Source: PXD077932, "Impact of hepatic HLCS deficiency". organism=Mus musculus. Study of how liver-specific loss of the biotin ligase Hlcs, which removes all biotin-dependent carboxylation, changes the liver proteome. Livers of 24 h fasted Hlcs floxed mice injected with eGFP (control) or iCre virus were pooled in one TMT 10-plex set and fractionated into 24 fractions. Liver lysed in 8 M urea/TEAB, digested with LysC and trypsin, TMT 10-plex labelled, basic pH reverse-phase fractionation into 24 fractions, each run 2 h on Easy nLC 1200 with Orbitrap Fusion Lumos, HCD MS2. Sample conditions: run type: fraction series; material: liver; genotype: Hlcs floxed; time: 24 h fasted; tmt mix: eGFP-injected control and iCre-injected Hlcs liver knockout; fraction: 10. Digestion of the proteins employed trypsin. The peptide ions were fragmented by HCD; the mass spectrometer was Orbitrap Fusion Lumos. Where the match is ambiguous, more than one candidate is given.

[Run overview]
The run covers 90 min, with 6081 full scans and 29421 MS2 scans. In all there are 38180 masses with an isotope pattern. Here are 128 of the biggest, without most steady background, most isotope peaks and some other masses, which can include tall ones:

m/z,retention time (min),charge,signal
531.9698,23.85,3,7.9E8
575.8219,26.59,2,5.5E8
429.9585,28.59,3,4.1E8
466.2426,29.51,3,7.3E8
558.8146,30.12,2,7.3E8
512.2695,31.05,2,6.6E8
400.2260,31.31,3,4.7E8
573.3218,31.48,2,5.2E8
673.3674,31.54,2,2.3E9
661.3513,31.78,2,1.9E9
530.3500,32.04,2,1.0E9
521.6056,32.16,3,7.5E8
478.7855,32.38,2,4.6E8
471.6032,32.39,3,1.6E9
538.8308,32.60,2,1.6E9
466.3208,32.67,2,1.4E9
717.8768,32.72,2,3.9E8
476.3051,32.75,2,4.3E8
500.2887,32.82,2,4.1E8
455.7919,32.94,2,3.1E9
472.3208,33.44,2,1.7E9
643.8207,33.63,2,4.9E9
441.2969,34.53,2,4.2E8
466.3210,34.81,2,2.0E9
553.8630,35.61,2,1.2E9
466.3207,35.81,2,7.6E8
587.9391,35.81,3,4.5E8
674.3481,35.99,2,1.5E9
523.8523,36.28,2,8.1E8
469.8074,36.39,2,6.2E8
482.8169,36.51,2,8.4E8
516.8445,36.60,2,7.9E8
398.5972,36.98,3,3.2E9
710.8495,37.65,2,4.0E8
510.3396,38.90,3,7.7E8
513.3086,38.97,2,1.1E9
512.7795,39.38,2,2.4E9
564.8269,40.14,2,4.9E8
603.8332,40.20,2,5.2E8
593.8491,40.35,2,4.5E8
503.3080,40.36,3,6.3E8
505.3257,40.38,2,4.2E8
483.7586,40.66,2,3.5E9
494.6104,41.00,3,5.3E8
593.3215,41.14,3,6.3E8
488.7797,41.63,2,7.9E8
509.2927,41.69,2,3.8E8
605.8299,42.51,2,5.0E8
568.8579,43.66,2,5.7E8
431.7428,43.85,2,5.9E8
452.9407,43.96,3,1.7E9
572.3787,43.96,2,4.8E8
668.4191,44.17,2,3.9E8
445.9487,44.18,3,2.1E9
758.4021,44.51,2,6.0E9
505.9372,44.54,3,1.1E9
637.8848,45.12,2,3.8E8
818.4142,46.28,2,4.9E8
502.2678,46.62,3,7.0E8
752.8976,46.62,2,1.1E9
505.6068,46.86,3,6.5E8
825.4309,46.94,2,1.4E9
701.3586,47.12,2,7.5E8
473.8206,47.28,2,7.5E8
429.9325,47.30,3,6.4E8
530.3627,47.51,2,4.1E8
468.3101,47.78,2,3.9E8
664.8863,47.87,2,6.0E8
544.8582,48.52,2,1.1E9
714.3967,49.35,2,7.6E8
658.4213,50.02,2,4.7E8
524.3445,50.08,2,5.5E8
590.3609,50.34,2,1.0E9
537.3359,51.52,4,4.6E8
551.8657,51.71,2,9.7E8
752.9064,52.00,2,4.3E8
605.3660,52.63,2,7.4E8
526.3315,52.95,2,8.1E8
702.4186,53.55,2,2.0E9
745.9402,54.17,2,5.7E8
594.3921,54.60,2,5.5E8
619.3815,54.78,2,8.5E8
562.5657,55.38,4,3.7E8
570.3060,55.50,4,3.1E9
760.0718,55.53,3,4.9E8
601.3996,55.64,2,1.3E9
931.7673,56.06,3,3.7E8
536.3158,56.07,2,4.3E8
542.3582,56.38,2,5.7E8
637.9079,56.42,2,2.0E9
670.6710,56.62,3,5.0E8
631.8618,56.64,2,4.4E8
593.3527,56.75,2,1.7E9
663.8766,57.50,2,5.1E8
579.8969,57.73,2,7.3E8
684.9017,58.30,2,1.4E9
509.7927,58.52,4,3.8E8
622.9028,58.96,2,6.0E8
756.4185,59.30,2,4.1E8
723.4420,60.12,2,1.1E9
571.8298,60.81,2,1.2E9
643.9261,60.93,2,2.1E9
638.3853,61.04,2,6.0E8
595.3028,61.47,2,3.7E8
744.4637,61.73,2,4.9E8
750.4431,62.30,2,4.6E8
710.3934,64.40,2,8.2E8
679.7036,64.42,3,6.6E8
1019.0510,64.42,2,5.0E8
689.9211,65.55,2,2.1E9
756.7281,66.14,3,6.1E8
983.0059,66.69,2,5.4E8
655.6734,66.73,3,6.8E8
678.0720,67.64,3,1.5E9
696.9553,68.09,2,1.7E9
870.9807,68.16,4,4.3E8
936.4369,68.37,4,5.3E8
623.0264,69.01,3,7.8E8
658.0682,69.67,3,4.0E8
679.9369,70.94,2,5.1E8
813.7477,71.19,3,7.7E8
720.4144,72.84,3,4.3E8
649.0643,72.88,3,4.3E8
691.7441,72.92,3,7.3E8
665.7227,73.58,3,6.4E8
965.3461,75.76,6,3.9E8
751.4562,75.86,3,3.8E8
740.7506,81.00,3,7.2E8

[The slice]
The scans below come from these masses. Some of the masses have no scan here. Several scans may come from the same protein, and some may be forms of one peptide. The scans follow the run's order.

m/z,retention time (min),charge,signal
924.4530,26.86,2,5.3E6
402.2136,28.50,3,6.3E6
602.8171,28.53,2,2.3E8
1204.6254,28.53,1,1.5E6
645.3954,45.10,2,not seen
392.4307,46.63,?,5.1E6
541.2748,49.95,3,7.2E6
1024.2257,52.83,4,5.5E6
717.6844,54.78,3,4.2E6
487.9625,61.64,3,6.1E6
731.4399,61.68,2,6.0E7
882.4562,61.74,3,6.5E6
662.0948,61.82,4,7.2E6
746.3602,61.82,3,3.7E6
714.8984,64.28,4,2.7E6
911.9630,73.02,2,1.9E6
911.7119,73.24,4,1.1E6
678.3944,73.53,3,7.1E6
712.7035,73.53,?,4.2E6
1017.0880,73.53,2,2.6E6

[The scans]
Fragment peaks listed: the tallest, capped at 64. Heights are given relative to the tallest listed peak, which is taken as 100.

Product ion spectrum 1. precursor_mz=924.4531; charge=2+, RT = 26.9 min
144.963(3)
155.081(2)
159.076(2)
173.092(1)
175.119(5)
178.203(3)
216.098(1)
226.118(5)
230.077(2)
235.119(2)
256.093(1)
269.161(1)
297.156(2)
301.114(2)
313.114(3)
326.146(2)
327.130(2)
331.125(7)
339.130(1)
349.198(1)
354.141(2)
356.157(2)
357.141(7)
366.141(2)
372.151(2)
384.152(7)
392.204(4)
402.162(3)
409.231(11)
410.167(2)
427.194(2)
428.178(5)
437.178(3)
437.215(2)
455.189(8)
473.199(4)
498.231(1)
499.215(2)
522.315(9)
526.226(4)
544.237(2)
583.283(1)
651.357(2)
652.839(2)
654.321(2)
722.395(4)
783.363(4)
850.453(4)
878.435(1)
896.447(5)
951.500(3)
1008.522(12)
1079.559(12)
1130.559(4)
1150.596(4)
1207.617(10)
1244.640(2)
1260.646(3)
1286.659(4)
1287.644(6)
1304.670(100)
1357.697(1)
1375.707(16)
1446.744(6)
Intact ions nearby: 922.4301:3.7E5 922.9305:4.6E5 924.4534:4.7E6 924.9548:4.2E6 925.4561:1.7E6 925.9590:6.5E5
Peak annotations: no assignments
Potential peptides: unassigned

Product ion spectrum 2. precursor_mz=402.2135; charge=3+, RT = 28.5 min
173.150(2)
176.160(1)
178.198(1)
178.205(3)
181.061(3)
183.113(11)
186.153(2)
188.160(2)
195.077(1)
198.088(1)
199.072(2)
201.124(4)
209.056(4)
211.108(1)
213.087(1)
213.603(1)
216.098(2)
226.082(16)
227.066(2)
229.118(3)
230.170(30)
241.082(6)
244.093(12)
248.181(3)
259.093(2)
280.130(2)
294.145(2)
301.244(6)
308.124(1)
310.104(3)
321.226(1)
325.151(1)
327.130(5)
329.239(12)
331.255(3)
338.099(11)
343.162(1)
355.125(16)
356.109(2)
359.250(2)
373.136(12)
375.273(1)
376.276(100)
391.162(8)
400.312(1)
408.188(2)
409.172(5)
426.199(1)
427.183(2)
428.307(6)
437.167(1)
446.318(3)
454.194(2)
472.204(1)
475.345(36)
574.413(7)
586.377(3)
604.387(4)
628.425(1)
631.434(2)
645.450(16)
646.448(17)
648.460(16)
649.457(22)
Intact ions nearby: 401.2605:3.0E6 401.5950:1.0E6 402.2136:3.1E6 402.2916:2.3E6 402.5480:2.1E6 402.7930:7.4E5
Peak annotations: 376.276 is y1 +K[TMT6plex], 475.345 is y2 +V, 604.387 is y3 +E, 244.093 is b2 +EN, 373.136 is b3 +E, 472.204 is b4 +V, 359.250 is y1-NH3, 586.377 is y3-H2O, 226.082 is b2-H2O, 227.066 is b2-NH3, 355.125 is b3-H2O, 356.109 is b3-NH3, 454.194 is b4-H2O, 216.098 is a2, 201.124 is int(EV-CO), 211.108 is int(EV-H2O), 229.118 is int(EV), 241.082 is int(EE-H2O), 259.093 is int(EE), 325.151 is int(NEV-H2O), 343.162 is int(NEV), 230.170 is tag ion
Potential peptides: {"ENEVEEVK[TMT6plex]": "99%"}
Protein: SERPINE1 mRNA-binding protein 1 (Serbp1, Q9CY58)

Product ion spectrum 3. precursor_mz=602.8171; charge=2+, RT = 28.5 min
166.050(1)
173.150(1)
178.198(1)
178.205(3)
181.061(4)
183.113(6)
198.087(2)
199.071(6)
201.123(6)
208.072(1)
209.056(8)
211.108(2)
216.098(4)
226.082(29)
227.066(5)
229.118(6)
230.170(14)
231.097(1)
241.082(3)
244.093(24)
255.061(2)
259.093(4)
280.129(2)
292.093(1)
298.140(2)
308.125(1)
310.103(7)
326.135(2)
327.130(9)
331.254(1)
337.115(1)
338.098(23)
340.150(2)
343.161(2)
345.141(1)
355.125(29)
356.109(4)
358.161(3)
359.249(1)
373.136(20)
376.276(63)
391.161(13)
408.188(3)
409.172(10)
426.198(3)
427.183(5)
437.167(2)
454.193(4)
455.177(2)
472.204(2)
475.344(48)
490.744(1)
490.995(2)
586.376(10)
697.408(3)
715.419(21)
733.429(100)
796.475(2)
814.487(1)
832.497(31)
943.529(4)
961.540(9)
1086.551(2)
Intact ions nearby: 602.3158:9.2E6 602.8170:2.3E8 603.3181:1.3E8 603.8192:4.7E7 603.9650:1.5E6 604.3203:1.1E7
Same neutral mass as scan 2, at another charge and at about the same time. The peaks in common include that scan's b2, b3, b4, y1 and y2.
Peak annotations: 376.276 is y1 +K[TMT6plex], 475.344 is y2 +V, 733.429 is y4 +EE, 832.497 is y5 +V, 961.540 is y6 +E, 244.093 is b2 +EN, 373.136 is b3 +E, 472.204 is b4 +V, 359.249 is y1-NH3, 586.376 is y3-H2O, 715.419 is y4-H2O, 814.487 is y5-H2O, 943.529 is y6-H2O, 226.082 is b2-H2O, 227.066 is b2-NH3, 355.125 is b3-H2O, 356.109 is b3-NH3, 454.193 is b4-H2O, 455.177 is b4-NH3, 216.098 is a2, 345.141 is a3, 201.123 is int(EV-CO), 211.108 is int(EV-H2O), 229.118 is int(EV), 231.097 is int(EE-CO), 241.082 is int(EE-H2O), 259.093 is int(EE), 340.150 is int(EVE-H2O), 343.161 is int(NEV), 358.161 is int(EVE), 230.170 is tag ion
Potential peptides: {"ENEVEEVK[TMT6plex]": "99%"}
Protein: SERPINE1 mRNA-binding protein 1 (Serbp1, Q9CY58)

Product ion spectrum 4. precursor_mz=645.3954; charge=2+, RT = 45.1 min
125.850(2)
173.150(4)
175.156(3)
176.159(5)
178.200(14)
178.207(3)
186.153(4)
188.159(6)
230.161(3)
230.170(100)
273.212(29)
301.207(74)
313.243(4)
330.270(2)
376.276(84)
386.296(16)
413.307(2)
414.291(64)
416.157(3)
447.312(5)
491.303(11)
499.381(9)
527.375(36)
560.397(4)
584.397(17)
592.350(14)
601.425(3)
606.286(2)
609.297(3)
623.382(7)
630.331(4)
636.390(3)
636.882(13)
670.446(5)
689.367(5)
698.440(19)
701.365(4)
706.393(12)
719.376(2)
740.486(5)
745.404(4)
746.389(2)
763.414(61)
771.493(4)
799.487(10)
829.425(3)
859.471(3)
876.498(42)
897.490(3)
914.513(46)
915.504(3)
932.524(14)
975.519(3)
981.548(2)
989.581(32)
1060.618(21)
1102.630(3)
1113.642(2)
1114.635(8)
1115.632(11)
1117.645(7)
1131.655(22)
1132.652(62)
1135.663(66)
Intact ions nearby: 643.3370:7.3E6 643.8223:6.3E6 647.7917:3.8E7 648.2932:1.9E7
Peak annotations: 376.276 is y1 +K[TMT6plex], 491.303 is y2 +D, 592.350 is y3 +T, 706.393 is y4 +N, 763.414 is y5 +G, 876.498 is y6 +L, 989.581 is y7 +L, 301.207 is b1 +[TMT6plex]-A, 414.291 is b2 +L, 527.375 is b3 +L, 584.397 is b4 +G, 698.440 is b5 +N, 799.487 is b6 +T, 914.513 is b7 +D, 689.367 is y4-NH3, 745.404 is y5-H2O, 746.389 is y5-NH3, 859.471 is y6-NH3, 897.490 is b7-NH3, 273.212 is a1, 386.296 is a2, 499.381 is a3, 670.446 is a5, 771.493 is a6, 636.390 is precursor-H2O++, 636.882 is precursor-NH3++, 230.170 is tag ion
Potential peptides: {"[TMT6plex]-ALLGNTDK[TMT6plex]": "99%"}
Protein: FAST kinase domain-containing protein 4 (Tbrg4, Q91YM4)

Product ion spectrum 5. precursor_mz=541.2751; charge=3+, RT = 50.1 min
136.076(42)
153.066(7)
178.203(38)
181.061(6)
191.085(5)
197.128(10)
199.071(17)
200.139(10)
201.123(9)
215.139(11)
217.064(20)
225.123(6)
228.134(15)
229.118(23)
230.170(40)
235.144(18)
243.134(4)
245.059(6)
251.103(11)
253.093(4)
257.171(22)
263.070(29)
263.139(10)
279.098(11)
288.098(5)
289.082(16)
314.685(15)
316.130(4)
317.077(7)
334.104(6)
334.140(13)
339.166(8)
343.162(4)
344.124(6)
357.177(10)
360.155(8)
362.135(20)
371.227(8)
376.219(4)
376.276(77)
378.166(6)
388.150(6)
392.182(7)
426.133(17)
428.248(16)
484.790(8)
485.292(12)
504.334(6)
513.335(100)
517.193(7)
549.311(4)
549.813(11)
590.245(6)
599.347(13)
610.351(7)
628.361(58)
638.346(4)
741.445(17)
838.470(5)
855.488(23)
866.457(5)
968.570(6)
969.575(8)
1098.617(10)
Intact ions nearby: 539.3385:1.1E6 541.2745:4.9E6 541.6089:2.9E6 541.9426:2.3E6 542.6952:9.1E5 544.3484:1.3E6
Peak annotations: 376.276 is y1 +K[TMT6plex], 513.335 is y2 +H, 257.171 is y2++, 628.361 is y3 +D, 314.685 is y3++, 741.445 is y4 +I, 371.227 is y4++, 855.488 is y5 +N, 428.248 is y5++, 968.570 is y6 +I, 484.790 is y6++, 549.311 is y7++ +E, 263.070 is b2 +M[Oxidation]D, 426.133 is b3 +Y, 610.351 is y3-H2O, 838.470 is y5-NH3, 199.071 is b2-CH4SO, 245.059 is b2-H2O, 362.135 is b3-CH4SO, 590.245 is b5-CH4SO, 200.139 is int(IN-CO), 201.123 is int(VE-CO), 215.139 is int(EI-CO), 225.123 is int(EI-H2O), 228.134 is int(IN), 229.118 is int(VE), 235.144 is int(YV-CO), 243.134 is int(EI), 251.103 is int(DY-CO), 253.093 is int(DH), 263.139 is int(YV), 279.098 is int(DY), 339.166 is int(EIN-H2O), 343.162 is int(NID), 357.177 is int(EIN), 378.166 is int(DYV), 392.182 is int(YVE), 136.076 is immonium Y, 230.170 is tag ion
Potential peptides: {"M[Oxidation]DYVEINIDHK[TMT6plex]": "99%"}
Protein: Vigilin (Hdlbp, Q8VDJ3)

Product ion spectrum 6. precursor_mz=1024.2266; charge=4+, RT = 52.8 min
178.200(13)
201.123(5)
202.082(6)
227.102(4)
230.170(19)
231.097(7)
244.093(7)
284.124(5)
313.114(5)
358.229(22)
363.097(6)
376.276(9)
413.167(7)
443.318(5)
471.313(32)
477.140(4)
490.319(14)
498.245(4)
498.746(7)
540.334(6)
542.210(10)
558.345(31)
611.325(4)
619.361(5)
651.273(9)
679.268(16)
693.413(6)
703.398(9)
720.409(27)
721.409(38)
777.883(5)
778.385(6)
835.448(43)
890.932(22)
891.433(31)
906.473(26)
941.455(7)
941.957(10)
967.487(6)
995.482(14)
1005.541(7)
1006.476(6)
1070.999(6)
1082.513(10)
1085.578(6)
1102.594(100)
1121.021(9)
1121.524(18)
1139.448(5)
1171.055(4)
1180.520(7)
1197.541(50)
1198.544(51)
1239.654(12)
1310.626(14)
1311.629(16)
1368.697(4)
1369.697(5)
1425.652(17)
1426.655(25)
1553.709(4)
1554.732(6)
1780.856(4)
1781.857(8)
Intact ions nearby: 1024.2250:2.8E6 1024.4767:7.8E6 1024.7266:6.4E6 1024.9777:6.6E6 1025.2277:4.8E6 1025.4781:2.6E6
Peak annotations: 376.276 is y1 +K[TMT6plex], 490.319 is y2 +N, 619.361 is y3 +E, 720.409 is y4 +T, 906.473 is y6 +AD, 1005.541 is y7 +V, 1102.594 is y8 +P, 1239.654 is y9 +H, 1368.697 is y10 +E, 777.883 is y12++ +GE, 1780.856 is y14 +PE, 890.932 is y14++, 941.455 is y15++ +T, 1121.021 is y18++ +TEE, 358.229 is b1 +[TMT6plex]-Q, 471.313 is b2 +I, 558.345 is b3 +S, 721.409 is b4 +Y, 835.448 is b5 +N, 995.482 is b6 +C[Carbamidomethyl], 1082.513 is b7 +S, 1197.541 is b8 +D, 1310.626 is b9 +L, 1425.652 is b10 +D, 1553.709 is b11 +Q, 611.325 is y9-H2O++, 540.334 is b3-H2O, 703.398 is b4-H2O, 1180.520 is b8-NH3, 443.318 is a2, 693.413 is a4, 967.487 is a6, 201.123 is int(IS), 202.082 is int(SN), 227.102 is int(PE), 231.097 is int(TE), 244.093 is int(DQ), 284.124 is int(PEG), 363.097 is int(C[Carbamidomethyl]SD), 413.167 is int(PEGE), 477.140 is int(NC[Carbamidomethyl]SD), 542.210 is int(PEGEE), 679.268 is int(PEGEEH), 230.170 is tag ion, 778.385 is y12++ isotope, 891.433 is y14++ isotope, 941.957 is y15++ isotope, 1121.524 is y18++ isotope, 1198.544 is b8 isotope, 1311.629 is b9 isotope, 1369.697 is y10 isotope, 1426.655 is b10 isotope, 1781.857 is y14 isotope
Potential peptides: {"[TMT6plex]-QISYNC[Carbamidomethyl]SDLDQSNVTEETPEGEEHPVADTENK[TMT6plex]": "99%"}
Protein: SERPINE1 mRNA-binding protein 1 (Serbp1, Q9CY58)

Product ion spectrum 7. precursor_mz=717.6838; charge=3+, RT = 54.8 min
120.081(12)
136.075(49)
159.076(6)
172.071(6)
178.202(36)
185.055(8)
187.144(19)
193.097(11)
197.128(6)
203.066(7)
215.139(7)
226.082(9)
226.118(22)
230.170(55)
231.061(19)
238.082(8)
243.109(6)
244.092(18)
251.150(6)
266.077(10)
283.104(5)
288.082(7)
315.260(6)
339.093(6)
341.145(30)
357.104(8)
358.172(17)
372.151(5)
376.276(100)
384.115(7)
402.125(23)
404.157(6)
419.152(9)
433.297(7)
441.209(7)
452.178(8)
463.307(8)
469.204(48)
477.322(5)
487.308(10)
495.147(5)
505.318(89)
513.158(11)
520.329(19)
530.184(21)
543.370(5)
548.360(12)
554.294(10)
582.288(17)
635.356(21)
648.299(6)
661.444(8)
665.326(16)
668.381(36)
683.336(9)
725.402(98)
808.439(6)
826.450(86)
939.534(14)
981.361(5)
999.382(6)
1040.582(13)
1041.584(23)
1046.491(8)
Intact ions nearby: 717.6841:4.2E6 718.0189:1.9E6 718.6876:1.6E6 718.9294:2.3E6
Peak annotations: 376.276 is y1 +K[TMT6plex], 505.318 is y2 +E, 668.381 is y3 +Y, 725.402 is y4 +G, 826.450 is y5 +T, 939.534 is y6 +I, 1040.582 is y7 +T, 231.061 is b2 +DD, 288.082 is b3 +G, 402.125 is b4 +N, 530.184 is b5 +Q, 487.308 is y2-H2O, 808.439 is y5-H2O, 384.115 is b4-H2O, 513.158 is b5-NH3, 981.361 is b9-NH3, 203.066 is a2, 159.076 is int(TG), 172.071 is int(GN), 187.144 is int(IT-CO), 197.128 is int(IT-H2O), 215.139 is int(IT), 226.118 is int(QP), 243.109 is int(NQ), 244.092 is int(QD), 341.145 is int(PQD), 372.151 is int(QDQ), 469.204 is int(QPQD), 582.288 is int(PQDQI), 683.336 is int(PQDQIT), 136.075 is immonium Y, 230.170 is tag ion
Potential peptides: {"DDGNQPQDQITITGYEK[TMT6plex]": "99%"}
Protein: Vigilin (Hdlbp, Q8VDJ3)

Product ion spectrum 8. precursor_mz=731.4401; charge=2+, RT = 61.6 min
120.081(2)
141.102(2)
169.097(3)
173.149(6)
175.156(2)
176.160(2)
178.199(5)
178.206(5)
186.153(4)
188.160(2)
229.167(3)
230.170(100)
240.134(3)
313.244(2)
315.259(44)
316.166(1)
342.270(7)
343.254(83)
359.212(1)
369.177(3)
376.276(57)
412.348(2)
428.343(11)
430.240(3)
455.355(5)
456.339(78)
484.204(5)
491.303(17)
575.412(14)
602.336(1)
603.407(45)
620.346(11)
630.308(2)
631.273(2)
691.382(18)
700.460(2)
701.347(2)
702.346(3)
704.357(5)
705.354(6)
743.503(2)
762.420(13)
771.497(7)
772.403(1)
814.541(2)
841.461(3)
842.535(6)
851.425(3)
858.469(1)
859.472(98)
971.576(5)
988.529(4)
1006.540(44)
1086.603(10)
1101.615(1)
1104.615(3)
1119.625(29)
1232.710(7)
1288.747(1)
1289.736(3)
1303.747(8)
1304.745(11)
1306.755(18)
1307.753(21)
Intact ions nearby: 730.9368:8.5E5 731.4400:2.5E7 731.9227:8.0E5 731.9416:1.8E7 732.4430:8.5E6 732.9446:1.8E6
Peak annotations: 376.276 is y1 +K[TMT6plex], 491.303 is y2 +D, 620.346 is y3 +E, 691.382 is y4 +A, 762.420 is y5 +A, 859.472 is y6 +P, 430.240 is y6++, 1006.540 is y7 +F, 1119.625 is y8 +I, 343.254 is b1 +[TMT6plex]-I, 456.339 is b2 +I, 603.407 is b3 +F, 700.460 is b4 +P, 771.497 is b5 +A, 842.535 is b6 +A, 971.576 is b7 +E, 1086.603 is b8 +D, 602.336 is y3-H2O, 841.461 is y6-H2O, 988.529 is y7-H2O, 1101.615 is y8-H2O, 315.259 is a1, 428.343 is a2, 575.412 is a3, 743.503 is a5, 814.541 is a6, 141.102 is int(PA-CO), 169.097 is int(PA), 240.134 is int(PAA), 316.166 is int(FPA), 369.177 is int(PAAE), 484.204 is int(PAAED), 120.081 is immonium F, 230.170 is tag ion
Potential peptides: {"[TMT6plex]-IIFPAAEDK[TMT6plex]": "99%"}
Protein: Vigilin (Hdlbp, Q8VDJ3)

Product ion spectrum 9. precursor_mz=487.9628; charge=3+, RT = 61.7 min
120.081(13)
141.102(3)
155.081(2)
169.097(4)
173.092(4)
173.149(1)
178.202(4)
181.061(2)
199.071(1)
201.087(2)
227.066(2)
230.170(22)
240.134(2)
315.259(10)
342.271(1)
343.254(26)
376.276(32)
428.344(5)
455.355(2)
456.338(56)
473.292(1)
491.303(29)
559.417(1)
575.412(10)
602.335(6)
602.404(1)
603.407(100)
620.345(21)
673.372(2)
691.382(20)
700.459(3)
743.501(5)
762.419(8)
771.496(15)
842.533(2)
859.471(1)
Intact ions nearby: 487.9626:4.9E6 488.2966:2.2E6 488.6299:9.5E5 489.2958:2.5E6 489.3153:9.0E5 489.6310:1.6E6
Same neutral mass as scan 8, in a different charge state and at about the same time. Shared peaks include scan 8's b5, b6, y1, y2, y3, y4, y5 and y6.
Peak annotations: 376.276 is y1 +K[TMT6plex], 491.303 is y2 +D, 620.345 is y3 +E, 691.382 is y4 +A, 762.419 is y5 +A, 859.471 is y6 +P, 343.254 is b1 +[TMT6plex]-I, 456.338 is b2 +I, 603.407 is b3 +F, 700.459 is b4 +P, 771.496 is b5 +A, 842.533 is b6 +A, 473.292 is y2-H2O, 602.335 is y3-H2O, 673.372 is y4-H2O, 315.259 is a1, 428.344 is a2, 575.412 is a3, 743.501 is a5, 141.102 is int(PA-CO), 169.097 is int(PA), 173.092 is int(AE-CO), 201.087 is int(AE), 240.134 is int(PAA), 120.081 is immonium F, 230.170 is tag ion
Potential peptides: {"[TMT6plex]-IIFPAAEDK[TMT6plex]": "99%"}
Protein: Vigilin (Hdlbp, Q8VDJ3)

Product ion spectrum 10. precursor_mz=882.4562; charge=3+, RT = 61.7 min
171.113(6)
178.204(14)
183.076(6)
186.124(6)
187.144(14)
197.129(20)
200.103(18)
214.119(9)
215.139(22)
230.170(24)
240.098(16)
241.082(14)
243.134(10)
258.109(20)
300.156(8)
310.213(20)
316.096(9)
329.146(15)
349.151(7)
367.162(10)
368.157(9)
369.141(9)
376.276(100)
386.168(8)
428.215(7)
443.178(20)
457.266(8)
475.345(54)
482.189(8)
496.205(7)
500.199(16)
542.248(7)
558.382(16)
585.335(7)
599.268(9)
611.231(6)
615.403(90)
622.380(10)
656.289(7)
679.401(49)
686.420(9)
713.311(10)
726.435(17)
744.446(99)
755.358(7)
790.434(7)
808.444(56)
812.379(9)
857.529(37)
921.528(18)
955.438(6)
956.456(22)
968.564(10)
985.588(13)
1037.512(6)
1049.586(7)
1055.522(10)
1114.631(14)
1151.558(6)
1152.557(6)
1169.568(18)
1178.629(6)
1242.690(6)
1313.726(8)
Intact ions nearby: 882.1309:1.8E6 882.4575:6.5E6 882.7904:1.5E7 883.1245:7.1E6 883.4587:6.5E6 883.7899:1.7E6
Peak annotations: 376.276 is y1 +K[TMT6plex], 475.345 is y2 +V, 622.380 is y3 +M[Oxidation], 679.401 is y4 +G, 808.444 is y5 +E, 921.528 is y6 +I, 1049.586 is y7 +Q, 1178.629 is y8 +E, 215.139 is b2 +IT, 457.266 is b4 +LE, 956.456 is b9, 1055.522 is b10 +V, 1169.568 is b11 +N, 558.382 is y3-CH4SO, 615.403 is y4-CH4SO, 744.446 is y5-CH4SO, 790.434 is y5-H2O, 857.529 is y6-CH4SO, 985.588 is y7-CH4SO, 1114.631 is y8-CH4SO, 1242.690 is y9-CH4SO, 1313.726 is y10-CH4SO, 197.129 is b2-H2O, 310.213 is b3-H2O, 1037.512 is b10-H2O, 1151.558 is b11-H2O, 187.144 is a2, 171.113 is int(VA), 186.124 is int(VN-CO), 200.103 is int(AQ), 214.119 is int(VN), 240.098 is int(QE-H2O), 243.134 is int(LE), 258.109 is int(QE), 300.156 is int(LEG), 329.146 is int(DVN), 368.157 is int(QEQ-H2O), 386.168 is int(QEQ), 428.215 is int(DVNV), 443.178 is int(PTED), 542.248 is int(PTEDV), 656.289 is int(PTEDVN), 230.170 is tag ion, 1152.557 is b11-H2O isotope
Potential peptides: {"ITLEGPTEDVNVAQEQIEGM[Oxidation]VK[TMT6plex]": "99%"}
Protein: Vigilin (Hdlbp, Q8VDJ3)

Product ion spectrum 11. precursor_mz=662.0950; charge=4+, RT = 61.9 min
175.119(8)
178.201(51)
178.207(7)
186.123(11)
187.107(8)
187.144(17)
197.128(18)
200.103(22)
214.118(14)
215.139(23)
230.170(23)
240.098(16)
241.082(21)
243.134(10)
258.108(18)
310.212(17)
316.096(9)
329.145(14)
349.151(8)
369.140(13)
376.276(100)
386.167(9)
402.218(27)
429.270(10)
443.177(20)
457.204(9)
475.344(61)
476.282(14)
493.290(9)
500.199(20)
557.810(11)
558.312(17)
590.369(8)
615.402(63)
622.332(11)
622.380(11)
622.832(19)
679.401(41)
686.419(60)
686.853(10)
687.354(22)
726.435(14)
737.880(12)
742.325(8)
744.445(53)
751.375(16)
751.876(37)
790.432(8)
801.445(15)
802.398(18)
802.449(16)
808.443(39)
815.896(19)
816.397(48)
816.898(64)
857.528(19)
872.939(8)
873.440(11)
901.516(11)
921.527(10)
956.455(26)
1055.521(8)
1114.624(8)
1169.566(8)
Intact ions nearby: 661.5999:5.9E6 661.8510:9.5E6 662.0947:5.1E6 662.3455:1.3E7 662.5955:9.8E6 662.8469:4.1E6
The same neutral mass as scan 10, at another charge and at about the same time. Recurring here: that scan's b10, b11, y1, y2, y3, y4, y5 and y6.
Peak annotations: 376.276 is y1 +K[TMT6plex], 475.344 is y2 +V, 622.380 is y3 +M[Oxidation], 679.401 is y4 +G, 808.443 is y5 +E, 921.527 is y6 +I, 215.139 is b2 +IT, 956.455 is b9, 1055.521 is b10 +V, 1169.566 is b11 +N, 615.402 is y4-CH4SO, 744.445 is y5-CH4SO, 790.432 is y5-H2O, 857.528 is y6-CH4SO, 1114.624 is y8-CH4SO, 197.128 is b2-H2O, 310.212 is b3-H2O, 187.144 is a2, 329.145 is int(DVN), 386.167 is int(QEQ), 443.177 is int(PTED), 457.204 is int(AQEQ), 230.170 is tag ion
Potential peptides: {"ITLEGPTEDVNVAQEQIEGM[Oxidation]VK[TMT6plex]": "90%"}
Protein: Vigilin (Hdlbp, Q8VDJ3)

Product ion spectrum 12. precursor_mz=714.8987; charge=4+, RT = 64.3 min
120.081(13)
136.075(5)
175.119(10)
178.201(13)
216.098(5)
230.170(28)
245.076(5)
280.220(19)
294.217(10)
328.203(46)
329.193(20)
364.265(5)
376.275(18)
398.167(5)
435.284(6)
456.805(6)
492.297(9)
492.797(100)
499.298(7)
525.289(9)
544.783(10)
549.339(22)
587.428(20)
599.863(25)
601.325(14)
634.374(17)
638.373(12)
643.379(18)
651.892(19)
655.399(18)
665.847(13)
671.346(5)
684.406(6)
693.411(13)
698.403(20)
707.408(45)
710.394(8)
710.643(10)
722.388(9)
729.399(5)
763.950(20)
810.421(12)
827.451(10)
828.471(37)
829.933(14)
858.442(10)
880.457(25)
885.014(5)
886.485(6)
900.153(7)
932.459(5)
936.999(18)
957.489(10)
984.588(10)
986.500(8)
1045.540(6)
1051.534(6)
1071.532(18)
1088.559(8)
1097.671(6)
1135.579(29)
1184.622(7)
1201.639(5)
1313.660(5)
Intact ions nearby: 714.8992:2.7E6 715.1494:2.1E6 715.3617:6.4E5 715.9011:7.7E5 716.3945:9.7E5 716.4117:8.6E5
Peak annotations: 175.119 is y1 +R, 329.193 is y3 +PG, 655.399 is y6 +LGR, 328.203 is y6++, 827.451 is y8 +GD, 1088.559 is y10 +NF, 544.783 is y10++, 1201.639 is y11 +I, 601.325 is y11++, 665.847 is y12++ +E, 722.388 is y13++ +L, 829.933 is y15++ +SQ, 880.457 is y16++ +T, 936.999 is y17++ +I, 1051.534 is y19++ +ND, 1135.579 is y21++ +PA, 587.428 is b1 +[TMT6plex]-K[TMT6plex], 294.217 is b1++, 435.284 is b4++ +PAN, 984.588 is b5 +D, 492.797 is b5++, 1097.671 is b6 +I, 549.339 is b6++, 599.863 is b7++ +T, 643.379 is b8++ +S, 707.408 is b9++ +Q, 763.950 is b10++ +L, 828.471 is b11++ +E, 885.014 is b12++ +I, 525.289 is y5-NH3, 638.373 is y6-NH3, 810.421 is y8-NH3, 957.489 is y9-NH3, 1071.532 is y10-NH3, 1184.622 is y11-NH3, 1313.660 is y12-NH3, 634.374 is b8-H2O++, 698.403 is b9-H2O++, 710.394 is precursor-H2O++++, 710.643 is precursor-NH3++++, 216.098 is int(SQ), 398.167 is int(PAND), 120.081 is immonium F, 230.170 is tag ion
Potential peptides: {"[TMT6plex]-K[TMT6plex]PANDITSQLEINFGDLGRPGR": "99%"}
Protein: SERPINE1 mRNA-binding protein 1 (Serbp1, Q9CY58)

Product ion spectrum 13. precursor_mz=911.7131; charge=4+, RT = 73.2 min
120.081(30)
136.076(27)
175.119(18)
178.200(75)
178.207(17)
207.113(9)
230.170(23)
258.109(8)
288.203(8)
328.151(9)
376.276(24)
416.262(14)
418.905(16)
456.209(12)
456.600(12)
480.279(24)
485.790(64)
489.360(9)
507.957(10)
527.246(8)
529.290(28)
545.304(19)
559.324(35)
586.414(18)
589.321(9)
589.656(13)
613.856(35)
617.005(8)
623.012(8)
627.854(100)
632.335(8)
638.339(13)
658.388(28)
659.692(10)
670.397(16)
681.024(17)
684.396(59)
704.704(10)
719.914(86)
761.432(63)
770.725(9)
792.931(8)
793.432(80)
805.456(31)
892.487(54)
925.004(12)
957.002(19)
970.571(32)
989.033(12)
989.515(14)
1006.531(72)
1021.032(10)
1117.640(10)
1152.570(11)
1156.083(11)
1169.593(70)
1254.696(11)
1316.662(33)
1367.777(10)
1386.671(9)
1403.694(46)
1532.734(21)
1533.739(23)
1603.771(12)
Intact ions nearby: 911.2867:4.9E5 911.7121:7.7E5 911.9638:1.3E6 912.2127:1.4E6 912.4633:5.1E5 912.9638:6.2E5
Peak annotations: 175.119 is y1 +R, 288.203 is y2 +L, 416.262 is y3 +Q, 545.304 is y4 +E, 658.388 is y5 +L, 805.456 is y6 +F, 892.487 is y7 +S, 1006.531 is y8 +N, 1169.593 is y9 +Y, 1316.662 is y10 +F, 1403.694 is y11 +S, 1532.734 is y12 +E, 1603.771 is y13 +A, 970.571 is b5, 485.790 is b5++, 1117.640 is b6 +F, 559.324 is b6++, 1254.696 is b7 +H, 627.854 is b7++, 418.905 is b7+++, 1367.777 is b8 +L, 684.396 is b8++, 456.600 is b8+++, 719.914 is b9++ +A, 480.279 is b9+++, 793.432 is b10++ +M[Oxidation], 529.290 is b10+++, 957.002 is b13++ +PTE, 638.339 is b13+++, 1021.032 is b14++ +Q, 681.024 is b14+++, 704.704 is b15+++ +A, 1152.570 is y9-NH3, 1386.671 is y11-NH3, 1156.083 is b17-NH3++, 258.109 is int(EQ), 328.151 is int(PTE), 456.209 is int(PTEQ), 527.246 is int(PTEQA), 120.081 is immonium F, 136.076 is immonium Y, 230.170 is tag ion, 1533.739 is y12 isotope
Potential peptides: {"[TMT6plex]-GNK[TMT6plex]PDFHLAM[Oxidation]PTEQAESFYNSFLEQLR": "99%"}
Protein: D-aminoacyl-tRNA deacylase 1 (Dtd1, Q9DD18)

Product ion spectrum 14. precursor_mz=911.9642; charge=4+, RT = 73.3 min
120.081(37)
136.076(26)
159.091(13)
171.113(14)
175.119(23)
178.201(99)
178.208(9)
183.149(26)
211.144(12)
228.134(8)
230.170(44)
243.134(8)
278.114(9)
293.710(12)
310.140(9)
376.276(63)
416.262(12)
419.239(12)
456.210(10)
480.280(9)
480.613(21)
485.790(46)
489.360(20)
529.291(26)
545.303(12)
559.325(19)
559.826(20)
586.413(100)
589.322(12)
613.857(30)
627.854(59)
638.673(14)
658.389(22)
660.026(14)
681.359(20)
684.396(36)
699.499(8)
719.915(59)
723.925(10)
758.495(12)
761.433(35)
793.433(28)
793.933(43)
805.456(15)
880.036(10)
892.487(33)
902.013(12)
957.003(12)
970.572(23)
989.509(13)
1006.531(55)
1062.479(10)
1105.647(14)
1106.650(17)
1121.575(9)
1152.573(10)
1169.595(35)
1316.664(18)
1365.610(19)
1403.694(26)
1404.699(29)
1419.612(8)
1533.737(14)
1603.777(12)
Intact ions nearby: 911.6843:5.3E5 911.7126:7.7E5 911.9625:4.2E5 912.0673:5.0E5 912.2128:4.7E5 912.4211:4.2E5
Peak annotations: 175.119 is y1 +R, 416.262 is y3 +QL, 545.303 is y4 +E, 658.389 is y5 +L, 805.456 is y6 +F, 892.487 is y7 +S, 1006.531 is y8 +N, 1169.595 is y9 +Y, 1316.664 is y10 +F, 1403.694 is y11 +S, 1603.777 is y13 +AE, 758.495 is b3 +[TMT6plex]-GNK[TMT6plex], 970.572 is b5 +PD, 485.790 is b5++, 559.325 is b6++ +F, 627.854 is b7++ +H, 684.396 is b8++ +L, 719.915 is b9++ +A, 480.280 is b9+++, 793.433 is b10++ +M[Oxidation], 529.291 is b10+++, 957.003 is b13++ +PTE, 989.509 is y8-NH3, 1152.573 is y9-NH3, 243.134 is int(LE), 278.114 is int(YN), 456.210 is int(PTEQ), 120.081 is immonium F, 136.076 is immonium Y, 230.170 is tag ion, 480.613 is b9+++ isotope, 559.826 is b6++ isotope, 793.933 is b10++ isotope, 1404.699 is y11 isotope
Potential peptides: {"[TMT6plex]-GNK[TMT6plex]PDFHLAM[Oxidation]PTEQAESFYNSFLEQLR selected as M+1": "98%"}
Protein: D-aminoacyl-tRNA deacylase 1 (Dtd1, Q9DD18)

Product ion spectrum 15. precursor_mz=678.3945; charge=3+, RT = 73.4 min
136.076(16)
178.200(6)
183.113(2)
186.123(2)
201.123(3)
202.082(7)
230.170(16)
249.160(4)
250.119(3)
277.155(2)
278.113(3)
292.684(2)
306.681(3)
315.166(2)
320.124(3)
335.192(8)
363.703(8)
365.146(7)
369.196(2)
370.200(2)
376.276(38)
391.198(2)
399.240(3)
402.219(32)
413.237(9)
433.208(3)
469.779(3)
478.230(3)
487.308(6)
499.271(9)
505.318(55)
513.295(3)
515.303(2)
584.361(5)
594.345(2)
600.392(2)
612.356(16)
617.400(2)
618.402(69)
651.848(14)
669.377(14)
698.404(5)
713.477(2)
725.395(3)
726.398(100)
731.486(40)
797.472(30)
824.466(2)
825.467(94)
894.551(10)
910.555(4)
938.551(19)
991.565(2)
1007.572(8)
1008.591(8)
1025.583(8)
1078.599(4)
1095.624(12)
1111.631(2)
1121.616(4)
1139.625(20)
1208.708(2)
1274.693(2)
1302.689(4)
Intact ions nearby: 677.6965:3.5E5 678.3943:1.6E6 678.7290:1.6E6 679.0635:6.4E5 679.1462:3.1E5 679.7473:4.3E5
Peak annotations: 376.276 is y1 +K[TMT6plex], 505.318 is y2 +E, 618.402 is y3 +L, 731.486 is y4 +L, 894.551 is y5 +Y, 1008.591 is y6 +N, 1095.624 is y7 +S, 1208.708 is y8 +I, 402.219 is b2 +[TMT6plex]-GD, 499.271 is b3 +P, 612.356 is b4 +L, 669.377 is b5 +G, 726.398 is b6 +G, 825.467 is b7 +V, 938.551 is b8 +I, 1025.583 is b9 +S, 1139.625 is b10 +N, 1302.689 is b11 +Y, 487.308 is y2-H2O, 600.392 is y3-H2O, 713.477 is y4-H2O, 991.565 is y6-NH3, 1078.599 is y7-NH3, 594.345 is b4-H2O, 1007.572 is b9-H2O, 1121.616 is b10-H2O, 584.361 is a4, 698.404 is a6, 797.472 is a7, 910.555 is a8, 1111.631 is a10, 1274.693 is a11, 183.113 is int(IS-H2O), 201.123 is int(IS), 202.082 is int(SN), 249.160 is int(YL-CO), 250.119 is int(NY-CO), 277.155 is int(YL), 278.113 is int(NY), 315.166 is int(ISN), 365.146 is int(SNY), 391.198 is int(NYL), 478.230 is int(ISNY), 136.076 is immonium Y, 230.170 is tag ion
Potential peptides: {"[TMT6plex]-GDPLGGVISNYLLEK[TMT6plex]": "99%"}
Protein: Unconventional myosin-Ib (Myo1b, P46735)

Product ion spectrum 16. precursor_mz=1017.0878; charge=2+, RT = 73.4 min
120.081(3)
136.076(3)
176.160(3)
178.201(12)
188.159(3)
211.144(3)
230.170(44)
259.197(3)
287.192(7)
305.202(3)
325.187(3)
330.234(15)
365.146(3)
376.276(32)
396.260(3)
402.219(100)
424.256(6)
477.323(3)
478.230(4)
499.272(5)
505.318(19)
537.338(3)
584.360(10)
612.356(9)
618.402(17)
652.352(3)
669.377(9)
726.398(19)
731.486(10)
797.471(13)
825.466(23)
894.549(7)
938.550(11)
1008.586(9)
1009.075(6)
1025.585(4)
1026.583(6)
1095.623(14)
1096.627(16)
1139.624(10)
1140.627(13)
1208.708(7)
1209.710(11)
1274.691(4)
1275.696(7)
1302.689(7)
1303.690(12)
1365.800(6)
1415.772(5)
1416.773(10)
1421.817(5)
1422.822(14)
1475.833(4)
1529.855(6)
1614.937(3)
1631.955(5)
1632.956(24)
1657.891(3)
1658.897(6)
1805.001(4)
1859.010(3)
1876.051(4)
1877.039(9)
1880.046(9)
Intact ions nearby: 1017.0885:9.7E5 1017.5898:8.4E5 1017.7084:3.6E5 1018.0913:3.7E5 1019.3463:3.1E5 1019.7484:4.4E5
The same neutral mass as scan 15, in a different charge state and at about the same time. Shared peaks include that scan's y1, y2, y3, y4, y5, y6, y7 and y8.
Peak annotations: 376.276 is y1 +K[TMT6plex], 505.318 is y2 +E, 618.402 is y3 +L, 731.486 is y4 +L, 894.549 is y5 +Y, 1008.586 is y6 +N, 1095.623 is y7 +S, 1208.708 is y8 +I, 1421.817 is y11 +GGV, 1631.955 is y13 +PL, 287.192 is b1 +[TMT6plex]-G, 402.219 is b2 +D, 499.272 is b3 +P, 612.356 is b4 +L, 669.377 is b5 +G, 726.398 is b6 +G, 825.466 is b7 +V, 938.550 is b8 +I, 1025.585 is b9 +S, 1139.624 is b10 +N, 1302.689 is b11 +Y, 1415.772 is b12 +L, 1657.891 is b14 +LE, 1614.937 is y13-NH3, 259.197 is a1, 584.360 is a4, 797.471 is a7, 1274.691 is a11, 211.144 is int(PL), 325.187 is int(PLGG), 365.146 is int(SNY), 424.256 is int(PLGGV), 478.230 is int(ISNY), 537.338 is int(PLGGVI), 136.076 is immonium Y, 230.170 is tag ion, 1096.627 is y7 isotope, 1140.627 is b10 isotope
Potential peptides: {"[TMT6plex]-GDPLGGVISNYLLEK[TMT6plex]": "99%"}
Protein: Unconventional myosin-Ib (Myo1b, P46735)

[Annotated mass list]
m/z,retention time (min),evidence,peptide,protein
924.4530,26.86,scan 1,unknown,-
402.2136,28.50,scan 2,ENEVEEVK[TMT6plex],Serbp1
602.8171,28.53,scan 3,ENEVEEVK[TMT6plex],Serbp1
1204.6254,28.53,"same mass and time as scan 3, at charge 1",ENEVEEVK[TMT6plex],Serbp1
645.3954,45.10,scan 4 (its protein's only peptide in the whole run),[TMT6plex]-ALLGNTDK[TMT6plex],Tbrg4 (rests on one peptide)
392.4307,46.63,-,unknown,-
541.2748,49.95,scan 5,M[Oxidation]DYVEINIDHK[TMT6plex],Hdlbp
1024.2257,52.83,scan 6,[TMT6plex]-QISYNC[Carbamidomethyl]SDLDQSNVTEETPEGEEHPVADTENK[TMT6plex],Serbp1
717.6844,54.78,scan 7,DDGNQPQDQITITGYEK[TMT6plex],Hdlbp
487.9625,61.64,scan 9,[TMT6plex]-IIFPAAEDK[TMT6plex],Hdlbp
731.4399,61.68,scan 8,[TMT6plex]-IIFPAAEDK[TMT6plex],Hdlbp
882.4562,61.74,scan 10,ITLEGPTEDVNVAQEQIEGM[Oxidation]VK[TMT6plex],Hdlbp
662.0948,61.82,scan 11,ITLEGPTEDVNVAQEQIEGM[Oxidation]VK[TMT6plex],Hdlbp
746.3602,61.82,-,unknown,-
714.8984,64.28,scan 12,[TMT6plex]-K[TMT6plex]PANDITSQLEINFGDLGRPGR,Serbp1
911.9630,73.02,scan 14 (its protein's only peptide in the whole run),[TMT6plex]-GNK[TMT6plex]PDFHLAM[Oxidation]PTEQAESFYNSFLEQLR selected as M+1,Dtd1 (rests on one peptide)
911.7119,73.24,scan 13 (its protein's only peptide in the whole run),[TMT6plex]-GNK[TMT6plex]PDFHLAM[Oxidation]PTEQAESFYNSFLEQLR,Dtd1 (rests on one peptide)
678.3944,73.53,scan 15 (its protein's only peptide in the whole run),[TMT6plex]-GDPLGGVISNYLLEK[TMT6plex],Myo1b (rests on one peptide)
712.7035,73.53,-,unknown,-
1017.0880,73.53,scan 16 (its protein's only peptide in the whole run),[TMT6plex]-GDPLGGVISNYLLEK[TMT6plex],Myo1b (rests on one peptide)

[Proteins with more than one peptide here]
- Scans 2, 3, 6 and 12: 3 peptides of SERPINE1 mRNA-binding protein 1 (Serbp1, Q9CY58). These scans cover residues 241-280 and 345-366 of its 407 residues.
- Scans 5, 7, 8, 9, 10 and 11: 4 peptides of Vigilin (Hdlbp, Q8VDJ3). These scans cover residues 408-429, 435-445, 761-769 and 1092-1108 of its 1268 residues.